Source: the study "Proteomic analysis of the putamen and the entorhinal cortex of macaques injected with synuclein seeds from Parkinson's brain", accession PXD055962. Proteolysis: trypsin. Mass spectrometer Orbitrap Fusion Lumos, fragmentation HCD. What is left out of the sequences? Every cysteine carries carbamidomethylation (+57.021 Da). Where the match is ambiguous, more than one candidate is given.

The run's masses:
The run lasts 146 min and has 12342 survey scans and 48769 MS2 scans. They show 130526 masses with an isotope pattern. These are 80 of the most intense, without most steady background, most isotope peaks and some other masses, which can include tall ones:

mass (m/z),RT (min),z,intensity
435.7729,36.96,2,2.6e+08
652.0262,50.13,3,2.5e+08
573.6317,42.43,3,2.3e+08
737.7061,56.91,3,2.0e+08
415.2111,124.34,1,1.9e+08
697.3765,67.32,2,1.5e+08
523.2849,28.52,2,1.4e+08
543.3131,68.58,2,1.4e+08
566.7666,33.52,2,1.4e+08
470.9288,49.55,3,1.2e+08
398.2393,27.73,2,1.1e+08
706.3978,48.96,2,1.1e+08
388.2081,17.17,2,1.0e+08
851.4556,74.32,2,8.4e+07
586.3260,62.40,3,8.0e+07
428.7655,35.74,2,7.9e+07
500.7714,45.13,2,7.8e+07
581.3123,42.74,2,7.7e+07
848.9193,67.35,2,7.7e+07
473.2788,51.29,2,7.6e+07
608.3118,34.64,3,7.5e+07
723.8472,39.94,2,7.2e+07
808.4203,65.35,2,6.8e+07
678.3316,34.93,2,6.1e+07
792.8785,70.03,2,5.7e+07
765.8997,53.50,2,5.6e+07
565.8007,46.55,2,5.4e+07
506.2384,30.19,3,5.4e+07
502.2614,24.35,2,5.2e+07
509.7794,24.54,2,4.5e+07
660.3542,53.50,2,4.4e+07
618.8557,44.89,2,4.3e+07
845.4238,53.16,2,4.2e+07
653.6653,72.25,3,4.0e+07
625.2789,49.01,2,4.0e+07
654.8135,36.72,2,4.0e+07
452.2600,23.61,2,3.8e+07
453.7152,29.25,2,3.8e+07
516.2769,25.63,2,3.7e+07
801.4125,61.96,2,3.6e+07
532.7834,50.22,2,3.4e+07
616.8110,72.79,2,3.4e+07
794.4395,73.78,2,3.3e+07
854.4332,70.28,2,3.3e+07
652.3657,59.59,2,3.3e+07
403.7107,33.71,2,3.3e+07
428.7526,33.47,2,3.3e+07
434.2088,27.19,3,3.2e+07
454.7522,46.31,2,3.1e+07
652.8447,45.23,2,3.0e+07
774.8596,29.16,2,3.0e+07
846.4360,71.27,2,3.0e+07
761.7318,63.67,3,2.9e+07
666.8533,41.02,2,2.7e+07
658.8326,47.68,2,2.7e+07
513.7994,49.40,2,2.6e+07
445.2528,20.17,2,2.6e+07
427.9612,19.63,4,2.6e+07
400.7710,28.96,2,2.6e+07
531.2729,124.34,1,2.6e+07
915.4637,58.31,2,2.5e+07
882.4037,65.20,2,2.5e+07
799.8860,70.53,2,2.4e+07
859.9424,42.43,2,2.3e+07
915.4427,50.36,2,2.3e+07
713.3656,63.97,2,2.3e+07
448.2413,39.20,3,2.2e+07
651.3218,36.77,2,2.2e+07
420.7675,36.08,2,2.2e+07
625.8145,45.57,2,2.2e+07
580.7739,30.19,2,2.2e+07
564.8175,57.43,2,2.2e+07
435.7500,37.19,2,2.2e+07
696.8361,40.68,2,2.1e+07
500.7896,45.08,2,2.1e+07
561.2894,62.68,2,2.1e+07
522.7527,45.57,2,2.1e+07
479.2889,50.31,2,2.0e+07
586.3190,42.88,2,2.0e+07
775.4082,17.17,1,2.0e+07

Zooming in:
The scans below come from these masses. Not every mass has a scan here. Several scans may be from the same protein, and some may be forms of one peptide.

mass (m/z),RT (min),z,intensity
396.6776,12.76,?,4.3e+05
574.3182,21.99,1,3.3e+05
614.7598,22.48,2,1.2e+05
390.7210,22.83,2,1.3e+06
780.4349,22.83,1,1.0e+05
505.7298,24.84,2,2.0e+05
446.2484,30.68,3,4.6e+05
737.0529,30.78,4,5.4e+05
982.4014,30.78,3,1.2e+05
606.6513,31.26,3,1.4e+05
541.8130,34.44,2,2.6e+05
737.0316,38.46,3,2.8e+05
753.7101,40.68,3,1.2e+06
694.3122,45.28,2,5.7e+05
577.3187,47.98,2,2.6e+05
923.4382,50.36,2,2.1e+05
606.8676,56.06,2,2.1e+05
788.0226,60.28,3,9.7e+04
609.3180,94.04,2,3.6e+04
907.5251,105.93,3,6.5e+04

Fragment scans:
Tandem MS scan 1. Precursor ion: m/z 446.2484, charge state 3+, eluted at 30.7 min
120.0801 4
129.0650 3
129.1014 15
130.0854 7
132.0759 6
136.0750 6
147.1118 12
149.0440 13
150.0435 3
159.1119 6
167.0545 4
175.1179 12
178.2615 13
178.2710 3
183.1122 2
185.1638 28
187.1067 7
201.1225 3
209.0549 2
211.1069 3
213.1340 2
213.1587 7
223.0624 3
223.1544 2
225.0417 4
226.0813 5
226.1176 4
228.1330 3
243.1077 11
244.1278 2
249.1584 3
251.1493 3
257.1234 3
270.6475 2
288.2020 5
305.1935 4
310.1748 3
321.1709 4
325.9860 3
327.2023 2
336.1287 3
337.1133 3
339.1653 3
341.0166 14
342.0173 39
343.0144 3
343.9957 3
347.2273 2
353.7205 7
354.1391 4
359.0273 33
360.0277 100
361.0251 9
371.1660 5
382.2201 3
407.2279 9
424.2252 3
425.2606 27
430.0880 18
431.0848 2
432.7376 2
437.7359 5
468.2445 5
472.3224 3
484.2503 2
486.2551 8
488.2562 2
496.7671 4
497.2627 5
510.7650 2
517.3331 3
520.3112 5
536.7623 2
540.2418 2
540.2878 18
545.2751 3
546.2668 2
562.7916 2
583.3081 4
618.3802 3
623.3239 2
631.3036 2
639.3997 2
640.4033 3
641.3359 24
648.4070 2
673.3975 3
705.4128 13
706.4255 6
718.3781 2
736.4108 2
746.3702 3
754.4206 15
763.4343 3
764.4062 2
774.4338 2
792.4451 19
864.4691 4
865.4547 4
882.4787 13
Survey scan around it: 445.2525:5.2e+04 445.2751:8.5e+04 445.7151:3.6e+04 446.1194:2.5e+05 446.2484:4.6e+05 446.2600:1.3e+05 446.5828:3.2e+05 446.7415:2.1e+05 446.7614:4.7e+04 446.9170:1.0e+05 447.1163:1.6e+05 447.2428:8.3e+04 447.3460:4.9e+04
Call: VLNQQLTN[+0.9840]HIR (confident)
Annotation:
  175.1179 y1
  185.1638 a2
  213.1340 y3 2+
  213.1587 b2
  270.6475 y4 2+
  288.2020 y2
  310.1748 b3-NH3
  321.1709 y5 2+
  327.2023 b3
  336.1287 internal TN[+0.9840]H-H2O
  354.1391 internal TN[+0.9840]H
  371.1660 internal NQQ
  425.2606 y3
  432.7376 y7-H2O 2+
  484.2503 internal LNQQ
  496.7671 y8-H2O 2+
  497.2627 y8-NH3 2+
  540.2878 y4
  562.7916 y9 2+
  623.3239 y5-H2O
  641.3359 y5
  736.4108 y6-H2O
  754.4206 y6
  864.4691 y7-H2O
  865.4547 y7-NH3
  882.4787 y7

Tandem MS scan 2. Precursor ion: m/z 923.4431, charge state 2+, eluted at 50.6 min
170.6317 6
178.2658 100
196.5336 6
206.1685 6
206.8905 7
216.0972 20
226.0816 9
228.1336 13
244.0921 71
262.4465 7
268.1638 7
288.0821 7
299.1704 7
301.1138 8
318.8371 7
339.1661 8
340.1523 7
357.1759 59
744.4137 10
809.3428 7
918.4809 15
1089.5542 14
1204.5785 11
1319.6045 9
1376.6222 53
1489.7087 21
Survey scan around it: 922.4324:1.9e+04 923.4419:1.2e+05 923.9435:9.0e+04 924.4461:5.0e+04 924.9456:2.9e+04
Call: NELLGDDGNSSENQLIK (confident)
Annotation:
  216.0972 a2
  226.0816 b2-H2O
  244.0921 b2
  288.0821 internal GDD
  339.1661 b3-H2O
  340.1523 b3-NH3
  357.1759 b3
  918.4809 y8
  1089.5542 y10
  1204.5785 y11
  1319.6045 y12
  1376.6222 y13
  1489.7087 y14

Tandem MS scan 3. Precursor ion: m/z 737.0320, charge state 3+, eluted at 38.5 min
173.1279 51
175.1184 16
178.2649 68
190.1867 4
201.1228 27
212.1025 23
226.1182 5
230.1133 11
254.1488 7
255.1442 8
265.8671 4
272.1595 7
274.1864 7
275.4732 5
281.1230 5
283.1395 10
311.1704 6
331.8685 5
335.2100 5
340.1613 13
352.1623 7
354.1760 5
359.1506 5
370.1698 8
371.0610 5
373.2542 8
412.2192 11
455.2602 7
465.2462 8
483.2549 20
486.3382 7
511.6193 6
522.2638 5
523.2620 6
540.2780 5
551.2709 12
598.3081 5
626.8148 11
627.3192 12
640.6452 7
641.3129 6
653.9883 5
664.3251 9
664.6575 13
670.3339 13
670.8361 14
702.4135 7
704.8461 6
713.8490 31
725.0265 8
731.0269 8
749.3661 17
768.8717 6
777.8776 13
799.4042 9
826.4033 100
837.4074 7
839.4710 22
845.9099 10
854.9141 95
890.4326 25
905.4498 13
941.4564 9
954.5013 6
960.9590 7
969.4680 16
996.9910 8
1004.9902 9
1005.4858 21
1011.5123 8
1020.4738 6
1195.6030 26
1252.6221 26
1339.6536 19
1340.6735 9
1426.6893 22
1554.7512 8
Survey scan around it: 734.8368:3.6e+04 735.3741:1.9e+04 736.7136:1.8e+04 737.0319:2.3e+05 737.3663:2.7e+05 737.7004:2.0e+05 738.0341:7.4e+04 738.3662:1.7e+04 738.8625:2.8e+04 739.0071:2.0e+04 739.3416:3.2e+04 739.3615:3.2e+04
Call: SLAGTAGPGASSGPSGDHSELVVR (confident)
Annotation:
  173.1279 a2
  175.1184 y1
  201.1228 b2
  212.1025 internal GPG
  226.1182 internal AGP
  230.1133 internal AGT
  254.1488 b3-H2O
  272.1595 b3
  274.1864 y2
  283.1395 internal AGPG
  311.1704 b4-H2O
  373.2542 y3
  412.2192 b5-H2O
  483.2549 b6-H2O
  486.3382 y4
  540.2780 b7-H2O
  598.3081 y11 2+
  626.8148 y12 2+
  627.3192 y12 2+ iso1
  670.3339 y13 2+
  670.8361 y13 2+ iso1
  702.4135 y6
  704.8461 y14-H2O 2+
  713.8490 y14 2+
  731.0269 p-H2O 3+
  749.3661 y15 2+
  768.8717 y16-H2O 2+
  777.8776 y16 2+
  826.4033 y17 2+
  839.4710 y7
  845.9099 y18-H2O 2+
  854.9141 y18 2+
  890.4326 y19 2+
  954.5013 y8
  960.9590 y21-NH3 2+
  969.4680 y21 2+
  1004.9902 y22 2+
  1005.4858 y22 2+ iso1
  1011.5123 y9
  1195.6030 y11
  1252.6221 y12
  1339.6536 y13
  1426.6893 y14
  1554.7512 y16

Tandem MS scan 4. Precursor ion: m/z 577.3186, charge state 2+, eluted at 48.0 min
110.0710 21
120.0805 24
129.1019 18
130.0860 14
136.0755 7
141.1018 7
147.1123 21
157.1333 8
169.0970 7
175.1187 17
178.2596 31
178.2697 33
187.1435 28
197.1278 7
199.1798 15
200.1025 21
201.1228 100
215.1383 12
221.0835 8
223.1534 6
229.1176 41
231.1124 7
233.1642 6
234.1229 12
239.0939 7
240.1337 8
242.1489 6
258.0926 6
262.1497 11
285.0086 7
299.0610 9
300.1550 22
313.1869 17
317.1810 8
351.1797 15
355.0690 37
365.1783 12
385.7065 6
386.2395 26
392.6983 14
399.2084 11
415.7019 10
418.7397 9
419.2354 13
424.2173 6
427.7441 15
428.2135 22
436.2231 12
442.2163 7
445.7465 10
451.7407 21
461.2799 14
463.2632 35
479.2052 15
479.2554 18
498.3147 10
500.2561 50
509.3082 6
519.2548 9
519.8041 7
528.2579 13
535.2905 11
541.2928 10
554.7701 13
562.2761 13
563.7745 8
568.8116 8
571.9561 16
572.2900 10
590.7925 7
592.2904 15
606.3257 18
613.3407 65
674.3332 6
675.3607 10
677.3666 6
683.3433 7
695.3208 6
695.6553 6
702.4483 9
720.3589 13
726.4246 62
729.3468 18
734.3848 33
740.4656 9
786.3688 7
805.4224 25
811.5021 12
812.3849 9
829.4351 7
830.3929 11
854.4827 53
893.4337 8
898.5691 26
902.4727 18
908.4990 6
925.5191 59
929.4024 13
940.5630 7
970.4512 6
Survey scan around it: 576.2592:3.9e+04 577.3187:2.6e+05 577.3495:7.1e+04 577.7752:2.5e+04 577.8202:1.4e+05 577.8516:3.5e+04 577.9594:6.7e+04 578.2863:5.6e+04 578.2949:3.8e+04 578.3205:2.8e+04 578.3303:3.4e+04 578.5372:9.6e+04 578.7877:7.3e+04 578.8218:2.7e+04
Call: DIAQLLTHSR (confident)
Annotation:
  110.0710 immonium H
  175.1187 y1
  201.1228 a2
  229.1176 b2
  262.1497 y2
  300.1550 b3
  313.1869 internal IAQ
  399.2084 y3
  418.7397 y7-H2O 2+
  419.2354 y7-NH3 2+
  427.7441 y7 2+
  428.2135 b4
  463.2632 y8 2+
  500.2561 y4
  519.8041 y9 2+
  541.2928 b5
  613.3407 y5
  726.4246 y6
  854.4827 y7
  908.4990 y8-NH3
  925.5191 y8

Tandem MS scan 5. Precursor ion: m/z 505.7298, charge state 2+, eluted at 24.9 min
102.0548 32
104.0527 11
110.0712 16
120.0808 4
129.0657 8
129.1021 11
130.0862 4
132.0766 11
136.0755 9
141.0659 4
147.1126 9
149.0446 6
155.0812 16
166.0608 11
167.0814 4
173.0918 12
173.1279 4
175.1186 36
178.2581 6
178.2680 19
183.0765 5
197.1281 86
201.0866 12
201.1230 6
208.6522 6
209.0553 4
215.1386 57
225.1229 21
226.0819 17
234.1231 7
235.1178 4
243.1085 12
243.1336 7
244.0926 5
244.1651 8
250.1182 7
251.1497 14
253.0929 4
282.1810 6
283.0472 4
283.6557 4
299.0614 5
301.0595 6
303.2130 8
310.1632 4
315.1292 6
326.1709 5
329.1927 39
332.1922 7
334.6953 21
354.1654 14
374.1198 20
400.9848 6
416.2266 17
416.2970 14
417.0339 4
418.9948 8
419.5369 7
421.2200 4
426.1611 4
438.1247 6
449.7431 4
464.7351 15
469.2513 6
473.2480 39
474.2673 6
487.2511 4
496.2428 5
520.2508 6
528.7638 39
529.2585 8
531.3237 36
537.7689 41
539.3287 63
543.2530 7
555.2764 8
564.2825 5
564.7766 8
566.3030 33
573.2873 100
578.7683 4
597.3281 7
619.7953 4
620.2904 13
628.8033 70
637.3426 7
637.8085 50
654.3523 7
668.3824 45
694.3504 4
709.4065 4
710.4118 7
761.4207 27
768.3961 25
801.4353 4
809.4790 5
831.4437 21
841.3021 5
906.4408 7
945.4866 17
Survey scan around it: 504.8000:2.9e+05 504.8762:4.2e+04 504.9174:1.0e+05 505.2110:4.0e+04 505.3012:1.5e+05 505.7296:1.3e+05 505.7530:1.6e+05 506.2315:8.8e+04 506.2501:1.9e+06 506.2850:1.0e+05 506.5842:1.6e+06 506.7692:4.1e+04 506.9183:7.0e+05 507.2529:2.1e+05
Call: [-17.0265]-QMMAPHNAK (probable)
Annotation:
  104.0527 immonium M
  110.0712 immonium H
  129.1021 y1-H2O
  130.0862 y1-NH3
  147.1126 y1
  201.1230 y2-NH3
  283.6557 y5 2+
  332.1922 y3
  374.1198 b3
  469.2513 y4
  566.3030 y5
  637.3426 y6
Probably mixed in: ELEAENYHDIKR, charge 3, m/z 506.25; its peaks: y1 175.1186, b2 243.1336, y2 303.2130, y3 416.2970, y4 531.3237, y5 668.3824, y6 831.4437, y7 945.4866

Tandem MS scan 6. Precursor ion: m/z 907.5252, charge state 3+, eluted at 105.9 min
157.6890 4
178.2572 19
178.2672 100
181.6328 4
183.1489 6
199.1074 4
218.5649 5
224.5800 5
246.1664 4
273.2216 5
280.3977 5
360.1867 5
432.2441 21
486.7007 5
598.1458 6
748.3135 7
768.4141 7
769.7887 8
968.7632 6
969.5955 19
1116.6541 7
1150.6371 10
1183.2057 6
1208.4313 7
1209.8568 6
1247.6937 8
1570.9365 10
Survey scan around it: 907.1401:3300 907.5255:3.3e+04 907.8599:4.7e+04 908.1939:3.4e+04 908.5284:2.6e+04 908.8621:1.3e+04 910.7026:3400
Call: SAPTILGQPATIPIIMFPTLLIPTSK (possible)
Annotation:
  432.2441 y4
  768.4141 b8
  969.5955 y9
  1116.6541 y10
  1150.6371 b12
  1247.6937 b13
  1570.9365 y14

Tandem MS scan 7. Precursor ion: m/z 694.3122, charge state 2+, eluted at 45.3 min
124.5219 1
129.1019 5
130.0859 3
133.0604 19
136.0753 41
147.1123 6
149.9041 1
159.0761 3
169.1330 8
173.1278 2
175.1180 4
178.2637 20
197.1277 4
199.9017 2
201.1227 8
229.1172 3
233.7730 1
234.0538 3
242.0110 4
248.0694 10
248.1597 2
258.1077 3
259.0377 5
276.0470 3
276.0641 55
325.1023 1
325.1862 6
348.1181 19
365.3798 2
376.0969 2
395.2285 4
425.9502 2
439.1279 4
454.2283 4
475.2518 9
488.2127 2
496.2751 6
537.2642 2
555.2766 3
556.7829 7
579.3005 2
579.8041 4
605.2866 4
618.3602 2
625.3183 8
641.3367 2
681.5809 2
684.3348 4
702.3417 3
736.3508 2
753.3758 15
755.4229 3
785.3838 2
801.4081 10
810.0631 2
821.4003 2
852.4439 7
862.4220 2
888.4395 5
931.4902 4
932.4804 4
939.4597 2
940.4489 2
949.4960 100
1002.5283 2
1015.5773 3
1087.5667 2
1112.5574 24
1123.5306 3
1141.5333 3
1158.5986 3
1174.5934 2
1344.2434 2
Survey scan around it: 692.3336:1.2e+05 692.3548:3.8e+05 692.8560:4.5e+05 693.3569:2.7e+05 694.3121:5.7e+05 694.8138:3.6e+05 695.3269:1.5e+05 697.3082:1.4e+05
Call: DCYPVQETFTK (confident)
Annotation:
  129.1019 y1-H2O
  130.0859 y1-NH3
  136.0753 immonium Y
  147.1123 y1
  169.1330 internal PV-CO
  197.1277 internal PV
  248.0694 a2
  248.1597 y2
  258.1077 internal QE
  276.0641 b2
  325.1862 internal PVQ
  395.2285 y3
  439.1279 b3
  454.2283 internal PVQE
  475.2518 y8 2+
  496.2751 y4
  555.2766 internal PVQET
  556.7829 y9 2+
  625.3183 y5
  702.3417 internal PVQETF
  736.3508 y6-NH3
  753.3758 y6
  852.4439 y7
  931.4902 y8-H2O
  949.4960 y8
  1112.5574 y9

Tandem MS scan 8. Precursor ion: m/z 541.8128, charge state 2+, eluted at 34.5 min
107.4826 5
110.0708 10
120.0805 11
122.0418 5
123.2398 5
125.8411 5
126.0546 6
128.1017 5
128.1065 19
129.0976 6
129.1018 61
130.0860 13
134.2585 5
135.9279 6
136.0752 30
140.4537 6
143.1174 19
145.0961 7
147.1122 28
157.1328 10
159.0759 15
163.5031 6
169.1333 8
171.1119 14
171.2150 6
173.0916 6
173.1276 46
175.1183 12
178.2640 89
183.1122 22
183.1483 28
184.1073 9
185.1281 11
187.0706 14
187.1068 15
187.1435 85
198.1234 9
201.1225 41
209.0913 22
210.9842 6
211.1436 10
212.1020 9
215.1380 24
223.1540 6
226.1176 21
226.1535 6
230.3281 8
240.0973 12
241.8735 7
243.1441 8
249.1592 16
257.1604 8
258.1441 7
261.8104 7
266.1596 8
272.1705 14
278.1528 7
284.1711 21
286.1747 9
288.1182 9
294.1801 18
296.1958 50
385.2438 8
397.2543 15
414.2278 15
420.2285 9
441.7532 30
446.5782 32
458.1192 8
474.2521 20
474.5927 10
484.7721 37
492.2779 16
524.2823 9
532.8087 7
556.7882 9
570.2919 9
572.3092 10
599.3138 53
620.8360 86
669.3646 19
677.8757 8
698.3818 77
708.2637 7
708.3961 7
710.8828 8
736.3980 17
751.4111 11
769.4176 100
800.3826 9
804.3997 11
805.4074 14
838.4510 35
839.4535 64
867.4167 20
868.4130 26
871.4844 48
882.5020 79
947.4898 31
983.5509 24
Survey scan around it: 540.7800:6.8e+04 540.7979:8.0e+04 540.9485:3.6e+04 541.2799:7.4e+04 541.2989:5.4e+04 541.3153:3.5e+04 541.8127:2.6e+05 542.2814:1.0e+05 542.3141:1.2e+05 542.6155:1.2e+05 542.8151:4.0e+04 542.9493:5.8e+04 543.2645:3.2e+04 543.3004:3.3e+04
Call: VTLAVSDLHK (confident)
Annotation:
  110.0708 immonium H
  129.1018 y1-H2O
  130.0860 y1-NH3
  147.1122 y1
  173.1276 a2
  183.1122 b2-H2O
  201.1225 b2
  258.1441 internal AVS
  266.1596 y2-H2O
  284.1711 y2
  286.1747 internal TLA
  296.1958 b3-H2O
  385.2438 b4
  397.2543 y3
  441.7532 y8 2+
  492.2779 y9 2+
  532.8087 p-H2O 2+
  599.3138 y5
  698.3818 y6
  751.4111 y7-H2O
  769.4176 y7
  882.5020 y8
  983.5509 y9

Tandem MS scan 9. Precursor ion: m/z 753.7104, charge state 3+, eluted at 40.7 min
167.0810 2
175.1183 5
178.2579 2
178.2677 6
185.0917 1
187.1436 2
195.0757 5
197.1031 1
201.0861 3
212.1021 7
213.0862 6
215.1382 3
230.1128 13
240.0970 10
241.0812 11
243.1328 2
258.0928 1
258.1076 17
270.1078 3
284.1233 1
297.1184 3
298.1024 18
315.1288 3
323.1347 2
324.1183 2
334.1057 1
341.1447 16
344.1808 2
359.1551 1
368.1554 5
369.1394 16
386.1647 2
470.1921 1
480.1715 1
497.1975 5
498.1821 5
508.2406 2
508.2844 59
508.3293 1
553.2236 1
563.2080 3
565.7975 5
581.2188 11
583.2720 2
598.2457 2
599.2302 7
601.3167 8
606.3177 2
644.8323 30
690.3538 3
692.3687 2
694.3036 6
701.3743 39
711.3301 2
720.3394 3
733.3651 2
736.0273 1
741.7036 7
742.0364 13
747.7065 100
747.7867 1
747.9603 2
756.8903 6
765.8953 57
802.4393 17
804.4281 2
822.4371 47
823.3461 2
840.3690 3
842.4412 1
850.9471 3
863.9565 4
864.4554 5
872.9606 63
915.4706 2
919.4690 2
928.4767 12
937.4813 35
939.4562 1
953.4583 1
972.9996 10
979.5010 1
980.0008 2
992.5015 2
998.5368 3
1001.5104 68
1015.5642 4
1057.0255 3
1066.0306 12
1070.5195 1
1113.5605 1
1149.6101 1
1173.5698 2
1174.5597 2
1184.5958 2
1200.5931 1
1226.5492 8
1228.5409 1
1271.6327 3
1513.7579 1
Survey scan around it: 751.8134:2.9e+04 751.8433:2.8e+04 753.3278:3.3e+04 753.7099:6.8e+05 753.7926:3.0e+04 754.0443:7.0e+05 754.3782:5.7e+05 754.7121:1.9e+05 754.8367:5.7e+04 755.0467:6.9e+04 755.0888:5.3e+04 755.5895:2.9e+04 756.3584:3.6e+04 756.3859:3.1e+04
Call: QEGAETLELSADGRPVTTQTR (confident)
Annotation:
  175.1183 y1
  187.1436 internal TL-CO
  201.0861 internal AE
  215.1382 internal TL
  230.1128 a2
  240.0970 b2-H2O
  241.0812 b2-NH3
  243.1328 internal LE
  258.1076 b2
  297.1184 b3-H2O
  298.1024 b3-NH3
  315.1288 b3
  344.1808 internal ETL
  359.1551 internal GAET
  368.1554 b4-H2O
  369.1394 b4-NH3
  386.1647 b4
  497.1975 b5-H2O
  498.1821 b5-NH3
  508.2844 y9 2+
  565.7975 y10 2+
  598.2457 b6-H2O
  599.2302 b6-NH3
  601.3167 y11 2+
  606.3177 y5
  644.8323 y12 2+
  692.3687 y13-H2O 2+
  701.3743 y13 2+
  711.3301 b7-H2O
  720.3394 b14-H2O 2+
  747.7065 p-H2O 3+
  756.8903 y14-H2O 2+
  765.8953 y14 2+
  802.4393 y7
  822.4371 y15 2+
  840.3690 b8-H2O
  863.9565 y16-H2O 2+
  864.4554 y16-NH3 2+
  872.9606 y16 2+
  928.4767 y17-H2O 2+
  937.4813 y17 2+
  953.4583 b9-H2O
  972.9996 y18 2+
  998.5368 y9-NH3
  1001.5104 y19 2+
  1015.5642 y9
  1057.0255 y20-H2O 2+
  1066.0306 y20 2+
  1113.5605 y10-NH3
  1184.5958 y11-NH3
  1226.5492 b12-H2O
  1271.6327 y12-NH3
  1513.7579 y14-NH3

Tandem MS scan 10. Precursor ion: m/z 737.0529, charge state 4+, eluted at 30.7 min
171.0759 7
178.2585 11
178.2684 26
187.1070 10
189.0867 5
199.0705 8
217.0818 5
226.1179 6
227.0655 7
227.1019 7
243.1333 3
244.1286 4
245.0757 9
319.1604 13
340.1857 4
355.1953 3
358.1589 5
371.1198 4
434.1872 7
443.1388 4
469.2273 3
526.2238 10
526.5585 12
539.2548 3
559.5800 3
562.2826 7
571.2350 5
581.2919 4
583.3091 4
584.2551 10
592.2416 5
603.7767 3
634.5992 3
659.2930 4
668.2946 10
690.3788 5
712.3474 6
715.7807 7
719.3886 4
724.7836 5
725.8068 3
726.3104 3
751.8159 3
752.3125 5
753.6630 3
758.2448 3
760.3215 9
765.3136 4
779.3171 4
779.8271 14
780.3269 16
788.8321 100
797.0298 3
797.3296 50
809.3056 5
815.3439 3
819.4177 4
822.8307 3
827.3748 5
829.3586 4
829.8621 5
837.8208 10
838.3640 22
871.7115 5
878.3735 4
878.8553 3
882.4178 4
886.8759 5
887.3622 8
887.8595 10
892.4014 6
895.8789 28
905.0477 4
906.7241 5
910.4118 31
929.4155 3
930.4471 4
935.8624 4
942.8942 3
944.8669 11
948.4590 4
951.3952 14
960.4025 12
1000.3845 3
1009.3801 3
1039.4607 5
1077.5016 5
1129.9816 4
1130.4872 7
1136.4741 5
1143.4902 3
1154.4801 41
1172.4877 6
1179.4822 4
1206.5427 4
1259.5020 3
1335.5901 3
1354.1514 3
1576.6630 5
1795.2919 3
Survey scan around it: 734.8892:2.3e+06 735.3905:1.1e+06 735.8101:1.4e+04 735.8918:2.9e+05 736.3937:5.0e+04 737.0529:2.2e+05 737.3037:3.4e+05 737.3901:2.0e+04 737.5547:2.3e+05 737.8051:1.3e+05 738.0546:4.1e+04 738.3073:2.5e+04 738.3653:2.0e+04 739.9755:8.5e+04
Call: ESEDKPEIEDVGS[+79.9663]DEEEEEKKDGDK (confident)
Annotation:
  189.0867 a2
  199.0705 b2-H2O
  217.0818 b2
  227.0655 internal ED-H2O
  227.1019 internal PE
  243.1333 internal EI
  244.1286 y2-H2O
  245.0757 internal ED
  319.1604 y3
  340.1857 internal PEI
  355.1953 internal KPE
  358.1589 internal IED
  434.1872 y4
  443.1388 b4-H2O
  469.2273 internal PEIE
  539.2548 y9 2+
  562.2826 y5
  571.2350 b5-H2O
  584.2551 internal PEIED
  603.7767 y10 2+
  659.2930 y11-H2O 2+
  668.2946 y11 2+
  690.3788 y6
  725.8068 y12 2+
  726.3104 y12 2+ iso1
  760.3215 y13-H3PO4 2+
  788.8321 y14-H3PO4 2+
  797.3296 b7-H2O
  809.3056 y13 2+
  815.3439 b7
  819.4177 y7
  837.8208 y14 2+
  838.3640 y15-H3PO4 2+
  887.3622 y15 2+
  887.8595 y15 2+ iso1
  895.8789 y16-H3PO4 2+
  910.4118 b8-H2O
  930.4471 y8-H2O
  935.8624 y16-H2O 2+
  944.8669 y16 2+
  948.4590 y8
  960.4025 y17-H3PO4 2+
  1000.3845 y17-H2O 2+
  1009.3801 y17 2+
  1039.4607 b9-H2O
  1077.5016 y9
  1129.9816 y20-H3PO4 2+
  1130.4872 y20-H3PO4 2+ iso1
  1154.4801 b10-H2O
  1172.4877 b10
  1206.5427 y10
  1335.5901 y11
  1576.6630 y14-H3PO4

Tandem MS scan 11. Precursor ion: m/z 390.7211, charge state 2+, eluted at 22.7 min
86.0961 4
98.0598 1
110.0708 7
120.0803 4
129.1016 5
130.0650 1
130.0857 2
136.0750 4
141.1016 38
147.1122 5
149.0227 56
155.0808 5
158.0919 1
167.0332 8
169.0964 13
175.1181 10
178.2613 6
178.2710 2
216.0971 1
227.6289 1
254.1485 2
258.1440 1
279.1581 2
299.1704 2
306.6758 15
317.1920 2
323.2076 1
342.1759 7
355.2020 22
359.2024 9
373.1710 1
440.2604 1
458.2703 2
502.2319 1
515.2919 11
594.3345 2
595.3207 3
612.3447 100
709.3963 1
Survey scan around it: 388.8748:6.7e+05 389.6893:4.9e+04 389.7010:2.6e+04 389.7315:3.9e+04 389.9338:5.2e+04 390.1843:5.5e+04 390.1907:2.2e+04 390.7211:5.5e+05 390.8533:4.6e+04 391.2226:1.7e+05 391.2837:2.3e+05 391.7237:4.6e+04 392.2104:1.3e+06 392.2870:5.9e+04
Call: APPGVPSR (confident)
Annotation:
  141.1016 a2
  155.0808 internal PG
  158.0919 y1-NH3
  169.0964 b2
  175.1181 y1
  254.1485 internal PGV
  306.6758 y6 2+
  342.1759 y3-NH3
  355.2020 y7 2+
  359.2024 y3
  440.2604 y4-H2O
  458.2703 y4
  515.2919 y5
  594.3345 y6-H2O
  595.3207 y6-NH3
  612.3447 y6
  709.3963 y7

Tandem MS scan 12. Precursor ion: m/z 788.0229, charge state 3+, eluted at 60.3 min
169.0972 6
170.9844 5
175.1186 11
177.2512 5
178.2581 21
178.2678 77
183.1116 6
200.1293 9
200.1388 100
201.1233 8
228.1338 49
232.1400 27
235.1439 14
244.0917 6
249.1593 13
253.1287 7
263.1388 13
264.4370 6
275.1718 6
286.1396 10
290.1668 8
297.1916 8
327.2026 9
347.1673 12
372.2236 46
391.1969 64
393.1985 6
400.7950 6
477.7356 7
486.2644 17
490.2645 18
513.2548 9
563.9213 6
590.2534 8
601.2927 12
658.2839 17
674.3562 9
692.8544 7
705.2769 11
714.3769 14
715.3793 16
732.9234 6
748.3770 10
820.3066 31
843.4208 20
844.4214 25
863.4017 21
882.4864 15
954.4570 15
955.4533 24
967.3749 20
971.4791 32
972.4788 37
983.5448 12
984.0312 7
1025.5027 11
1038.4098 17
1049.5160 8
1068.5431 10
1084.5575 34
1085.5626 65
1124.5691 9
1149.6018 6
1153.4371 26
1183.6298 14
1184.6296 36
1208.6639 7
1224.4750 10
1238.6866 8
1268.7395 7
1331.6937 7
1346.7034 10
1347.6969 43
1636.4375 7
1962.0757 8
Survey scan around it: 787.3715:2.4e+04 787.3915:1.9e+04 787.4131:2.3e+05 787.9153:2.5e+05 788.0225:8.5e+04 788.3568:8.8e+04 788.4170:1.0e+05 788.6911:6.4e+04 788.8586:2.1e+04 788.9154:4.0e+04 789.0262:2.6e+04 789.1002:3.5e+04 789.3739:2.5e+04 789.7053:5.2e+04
Call: APAKPPGSGFDLADAFDDQDN[+0.9840]GR (confident)
Annotation:
  169.0972 b2
  175.1186 y1
  232.1400 y2
  347.1673 y3
  513.2548 b11 2+
  590.2534 y5
  705.2769 y6
  820.3066 y7
  967.3749 y8
  1025.5027 b11
  1038.4098 y9
  1153.4371 y10
  1224.4750 y11

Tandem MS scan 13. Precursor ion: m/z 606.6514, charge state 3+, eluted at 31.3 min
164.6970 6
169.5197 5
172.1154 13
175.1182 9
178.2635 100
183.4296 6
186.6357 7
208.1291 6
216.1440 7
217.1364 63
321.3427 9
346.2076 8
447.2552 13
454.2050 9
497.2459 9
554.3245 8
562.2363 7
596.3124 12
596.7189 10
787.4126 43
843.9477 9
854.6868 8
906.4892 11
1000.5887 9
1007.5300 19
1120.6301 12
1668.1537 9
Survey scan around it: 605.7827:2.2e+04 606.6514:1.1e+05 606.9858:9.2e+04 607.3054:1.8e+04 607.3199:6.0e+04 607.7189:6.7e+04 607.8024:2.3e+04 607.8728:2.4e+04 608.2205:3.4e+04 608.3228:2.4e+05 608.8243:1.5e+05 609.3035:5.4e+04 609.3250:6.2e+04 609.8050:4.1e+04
Call: MISQTHITASTTVTAQK (probable)
Annotation:
  217.1364 a2
  346.2076 y3
  447.2552 y4
  454.2050 internal SQTH
  787.4126 y15 2+
  843.9477 y16 2+
  906.4892 y9
  1007.5300 y10
  1120.6301 y11

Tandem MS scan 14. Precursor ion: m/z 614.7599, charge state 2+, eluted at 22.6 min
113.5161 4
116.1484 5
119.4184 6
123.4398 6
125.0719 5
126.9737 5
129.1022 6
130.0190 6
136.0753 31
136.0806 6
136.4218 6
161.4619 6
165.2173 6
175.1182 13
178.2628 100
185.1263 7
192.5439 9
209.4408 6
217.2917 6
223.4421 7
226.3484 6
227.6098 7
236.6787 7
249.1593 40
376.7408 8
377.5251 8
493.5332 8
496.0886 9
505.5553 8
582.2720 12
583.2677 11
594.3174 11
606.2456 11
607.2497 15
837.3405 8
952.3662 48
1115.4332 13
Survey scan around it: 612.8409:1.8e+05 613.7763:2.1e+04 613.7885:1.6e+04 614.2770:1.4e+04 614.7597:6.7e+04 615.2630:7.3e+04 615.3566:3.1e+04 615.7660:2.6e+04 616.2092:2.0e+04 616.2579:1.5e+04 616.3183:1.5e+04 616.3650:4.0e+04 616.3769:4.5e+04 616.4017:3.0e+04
Call: LYDTECDNAK (probable)
Annotation:
  129.1022 y1-H2O
  136.0753 immonium Y
  249.1593 a2
  606.2456 p-NH3 2+
  607.2497 y5
  837.3405 y7
  952.3662 y8
  1115.4332 y9

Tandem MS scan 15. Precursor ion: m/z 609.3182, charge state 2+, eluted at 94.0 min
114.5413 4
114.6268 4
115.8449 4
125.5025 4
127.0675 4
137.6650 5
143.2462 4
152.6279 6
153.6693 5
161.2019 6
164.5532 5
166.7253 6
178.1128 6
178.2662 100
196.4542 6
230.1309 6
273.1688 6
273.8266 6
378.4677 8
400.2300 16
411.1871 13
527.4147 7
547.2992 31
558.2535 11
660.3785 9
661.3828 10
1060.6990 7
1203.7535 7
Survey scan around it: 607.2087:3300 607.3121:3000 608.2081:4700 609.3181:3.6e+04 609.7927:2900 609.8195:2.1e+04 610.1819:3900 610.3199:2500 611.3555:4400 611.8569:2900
Call: [-17.0265]-QALDFIFAPGR (probable)
Annotation:
  400.2300 y4
  411.1871 b4
  547.2992 y5
  558.2535 b5
  660.3785 y6

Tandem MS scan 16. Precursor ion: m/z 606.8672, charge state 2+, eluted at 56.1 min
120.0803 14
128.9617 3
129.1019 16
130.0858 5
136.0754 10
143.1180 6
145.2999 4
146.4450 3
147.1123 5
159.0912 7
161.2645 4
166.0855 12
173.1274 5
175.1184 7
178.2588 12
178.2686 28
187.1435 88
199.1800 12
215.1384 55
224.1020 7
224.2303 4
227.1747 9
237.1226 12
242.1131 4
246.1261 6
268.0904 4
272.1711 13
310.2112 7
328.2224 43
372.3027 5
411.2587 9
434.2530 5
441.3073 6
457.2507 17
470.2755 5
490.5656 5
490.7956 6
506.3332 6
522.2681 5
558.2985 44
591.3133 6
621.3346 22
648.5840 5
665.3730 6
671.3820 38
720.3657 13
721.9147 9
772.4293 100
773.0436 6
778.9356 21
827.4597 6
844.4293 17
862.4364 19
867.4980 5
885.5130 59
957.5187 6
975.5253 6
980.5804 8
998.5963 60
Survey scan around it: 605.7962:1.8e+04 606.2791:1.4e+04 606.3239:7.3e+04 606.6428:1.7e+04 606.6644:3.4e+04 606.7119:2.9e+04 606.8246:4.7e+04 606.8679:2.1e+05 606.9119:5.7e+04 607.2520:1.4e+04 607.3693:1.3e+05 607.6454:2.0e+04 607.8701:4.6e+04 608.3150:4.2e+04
Call: TILLTLTGQPR (confident)
Annotation:
  175.1184 y1
  187.1435 a2
  199.1800 internal IL-CO
  215.1384 b2
  227.1747 internal IL
  272.1711 y2
  310.2112 b3-H2O
  328.2224 b3
  434.2530 y8-H2O 2+
  441.3073 b4
  457.2507 y4
  490.7956 y9-H2O 2+
  558.2985 y5
  671.3820 y6
  772.4293 y7
  867.4980 y8-H2O
  885.5130 y8
  980.5804 y9-H2O
  998.5963 y9

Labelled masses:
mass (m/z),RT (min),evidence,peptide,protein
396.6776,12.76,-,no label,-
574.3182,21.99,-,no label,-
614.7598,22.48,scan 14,LYDTECDNAK,GABBR2
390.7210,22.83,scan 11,APPGVPSR,DNM1
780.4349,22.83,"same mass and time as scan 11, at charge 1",APPGVPSR,DNM1
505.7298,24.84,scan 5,[-17.0265]-QMMAPHNAK,ATP6
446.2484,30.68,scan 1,VLNQQLTN[+0.9840]HIR,DNM1
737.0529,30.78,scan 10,ESEDKPEIEDVGS[+79.9663]DEEEEEKKDGDK,HSP90AA1
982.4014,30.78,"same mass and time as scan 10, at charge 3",ESEDKPEIEDVGS[+79.9663]DEEEEEKKDGDK,HSP90AA1
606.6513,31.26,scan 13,MISQTHITASTTVTAQK,ND5
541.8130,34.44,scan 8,VTLAVSDLHK,GLOD4
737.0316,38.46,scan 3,SLAGTAGPGASSGPSGDHSELVVR,EEF1D
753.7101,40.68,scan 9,QEGAETLELSADGRPVTTQTR,SLC17A7
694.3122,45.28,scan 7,DCYPVQETFTK,EPDR1
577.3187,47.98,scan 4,DIAQLLTHSR,SCAI
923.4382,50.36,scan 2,NELLGDDGNSSENQLIK,VTI1A
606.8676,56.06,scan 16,TILLTLTGQPR,ND5
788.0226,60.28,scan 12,APAKPPGSGFDLADAFDDQDN[+0.9840]GR,CD99L2
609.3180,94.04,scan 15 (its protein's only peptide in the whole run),[-17.0265]-QALDFIFAPGR,ASPHD2 (rests on one peptide)
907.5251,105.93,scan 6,SAPTILGQPATIPIIMFPTLLIPTSK (uncertain),"ATP6, if the peptide is right"

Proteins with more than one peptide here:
- Scans 1 and 11: 2 peptides of Dynamin-1 (DNM1, A0A096P0L7, Papio anubis). These scans cover residues 280-290 and 839-846 of its 864 residues.
- Scans 13 and 16: 2 peptides of NADH-ubiquinone oxidoreductase chain 5 (ND5, S4UVJ8, Papio anubis). These scans cover residues 426-436 and 565-581 of its 603 residues.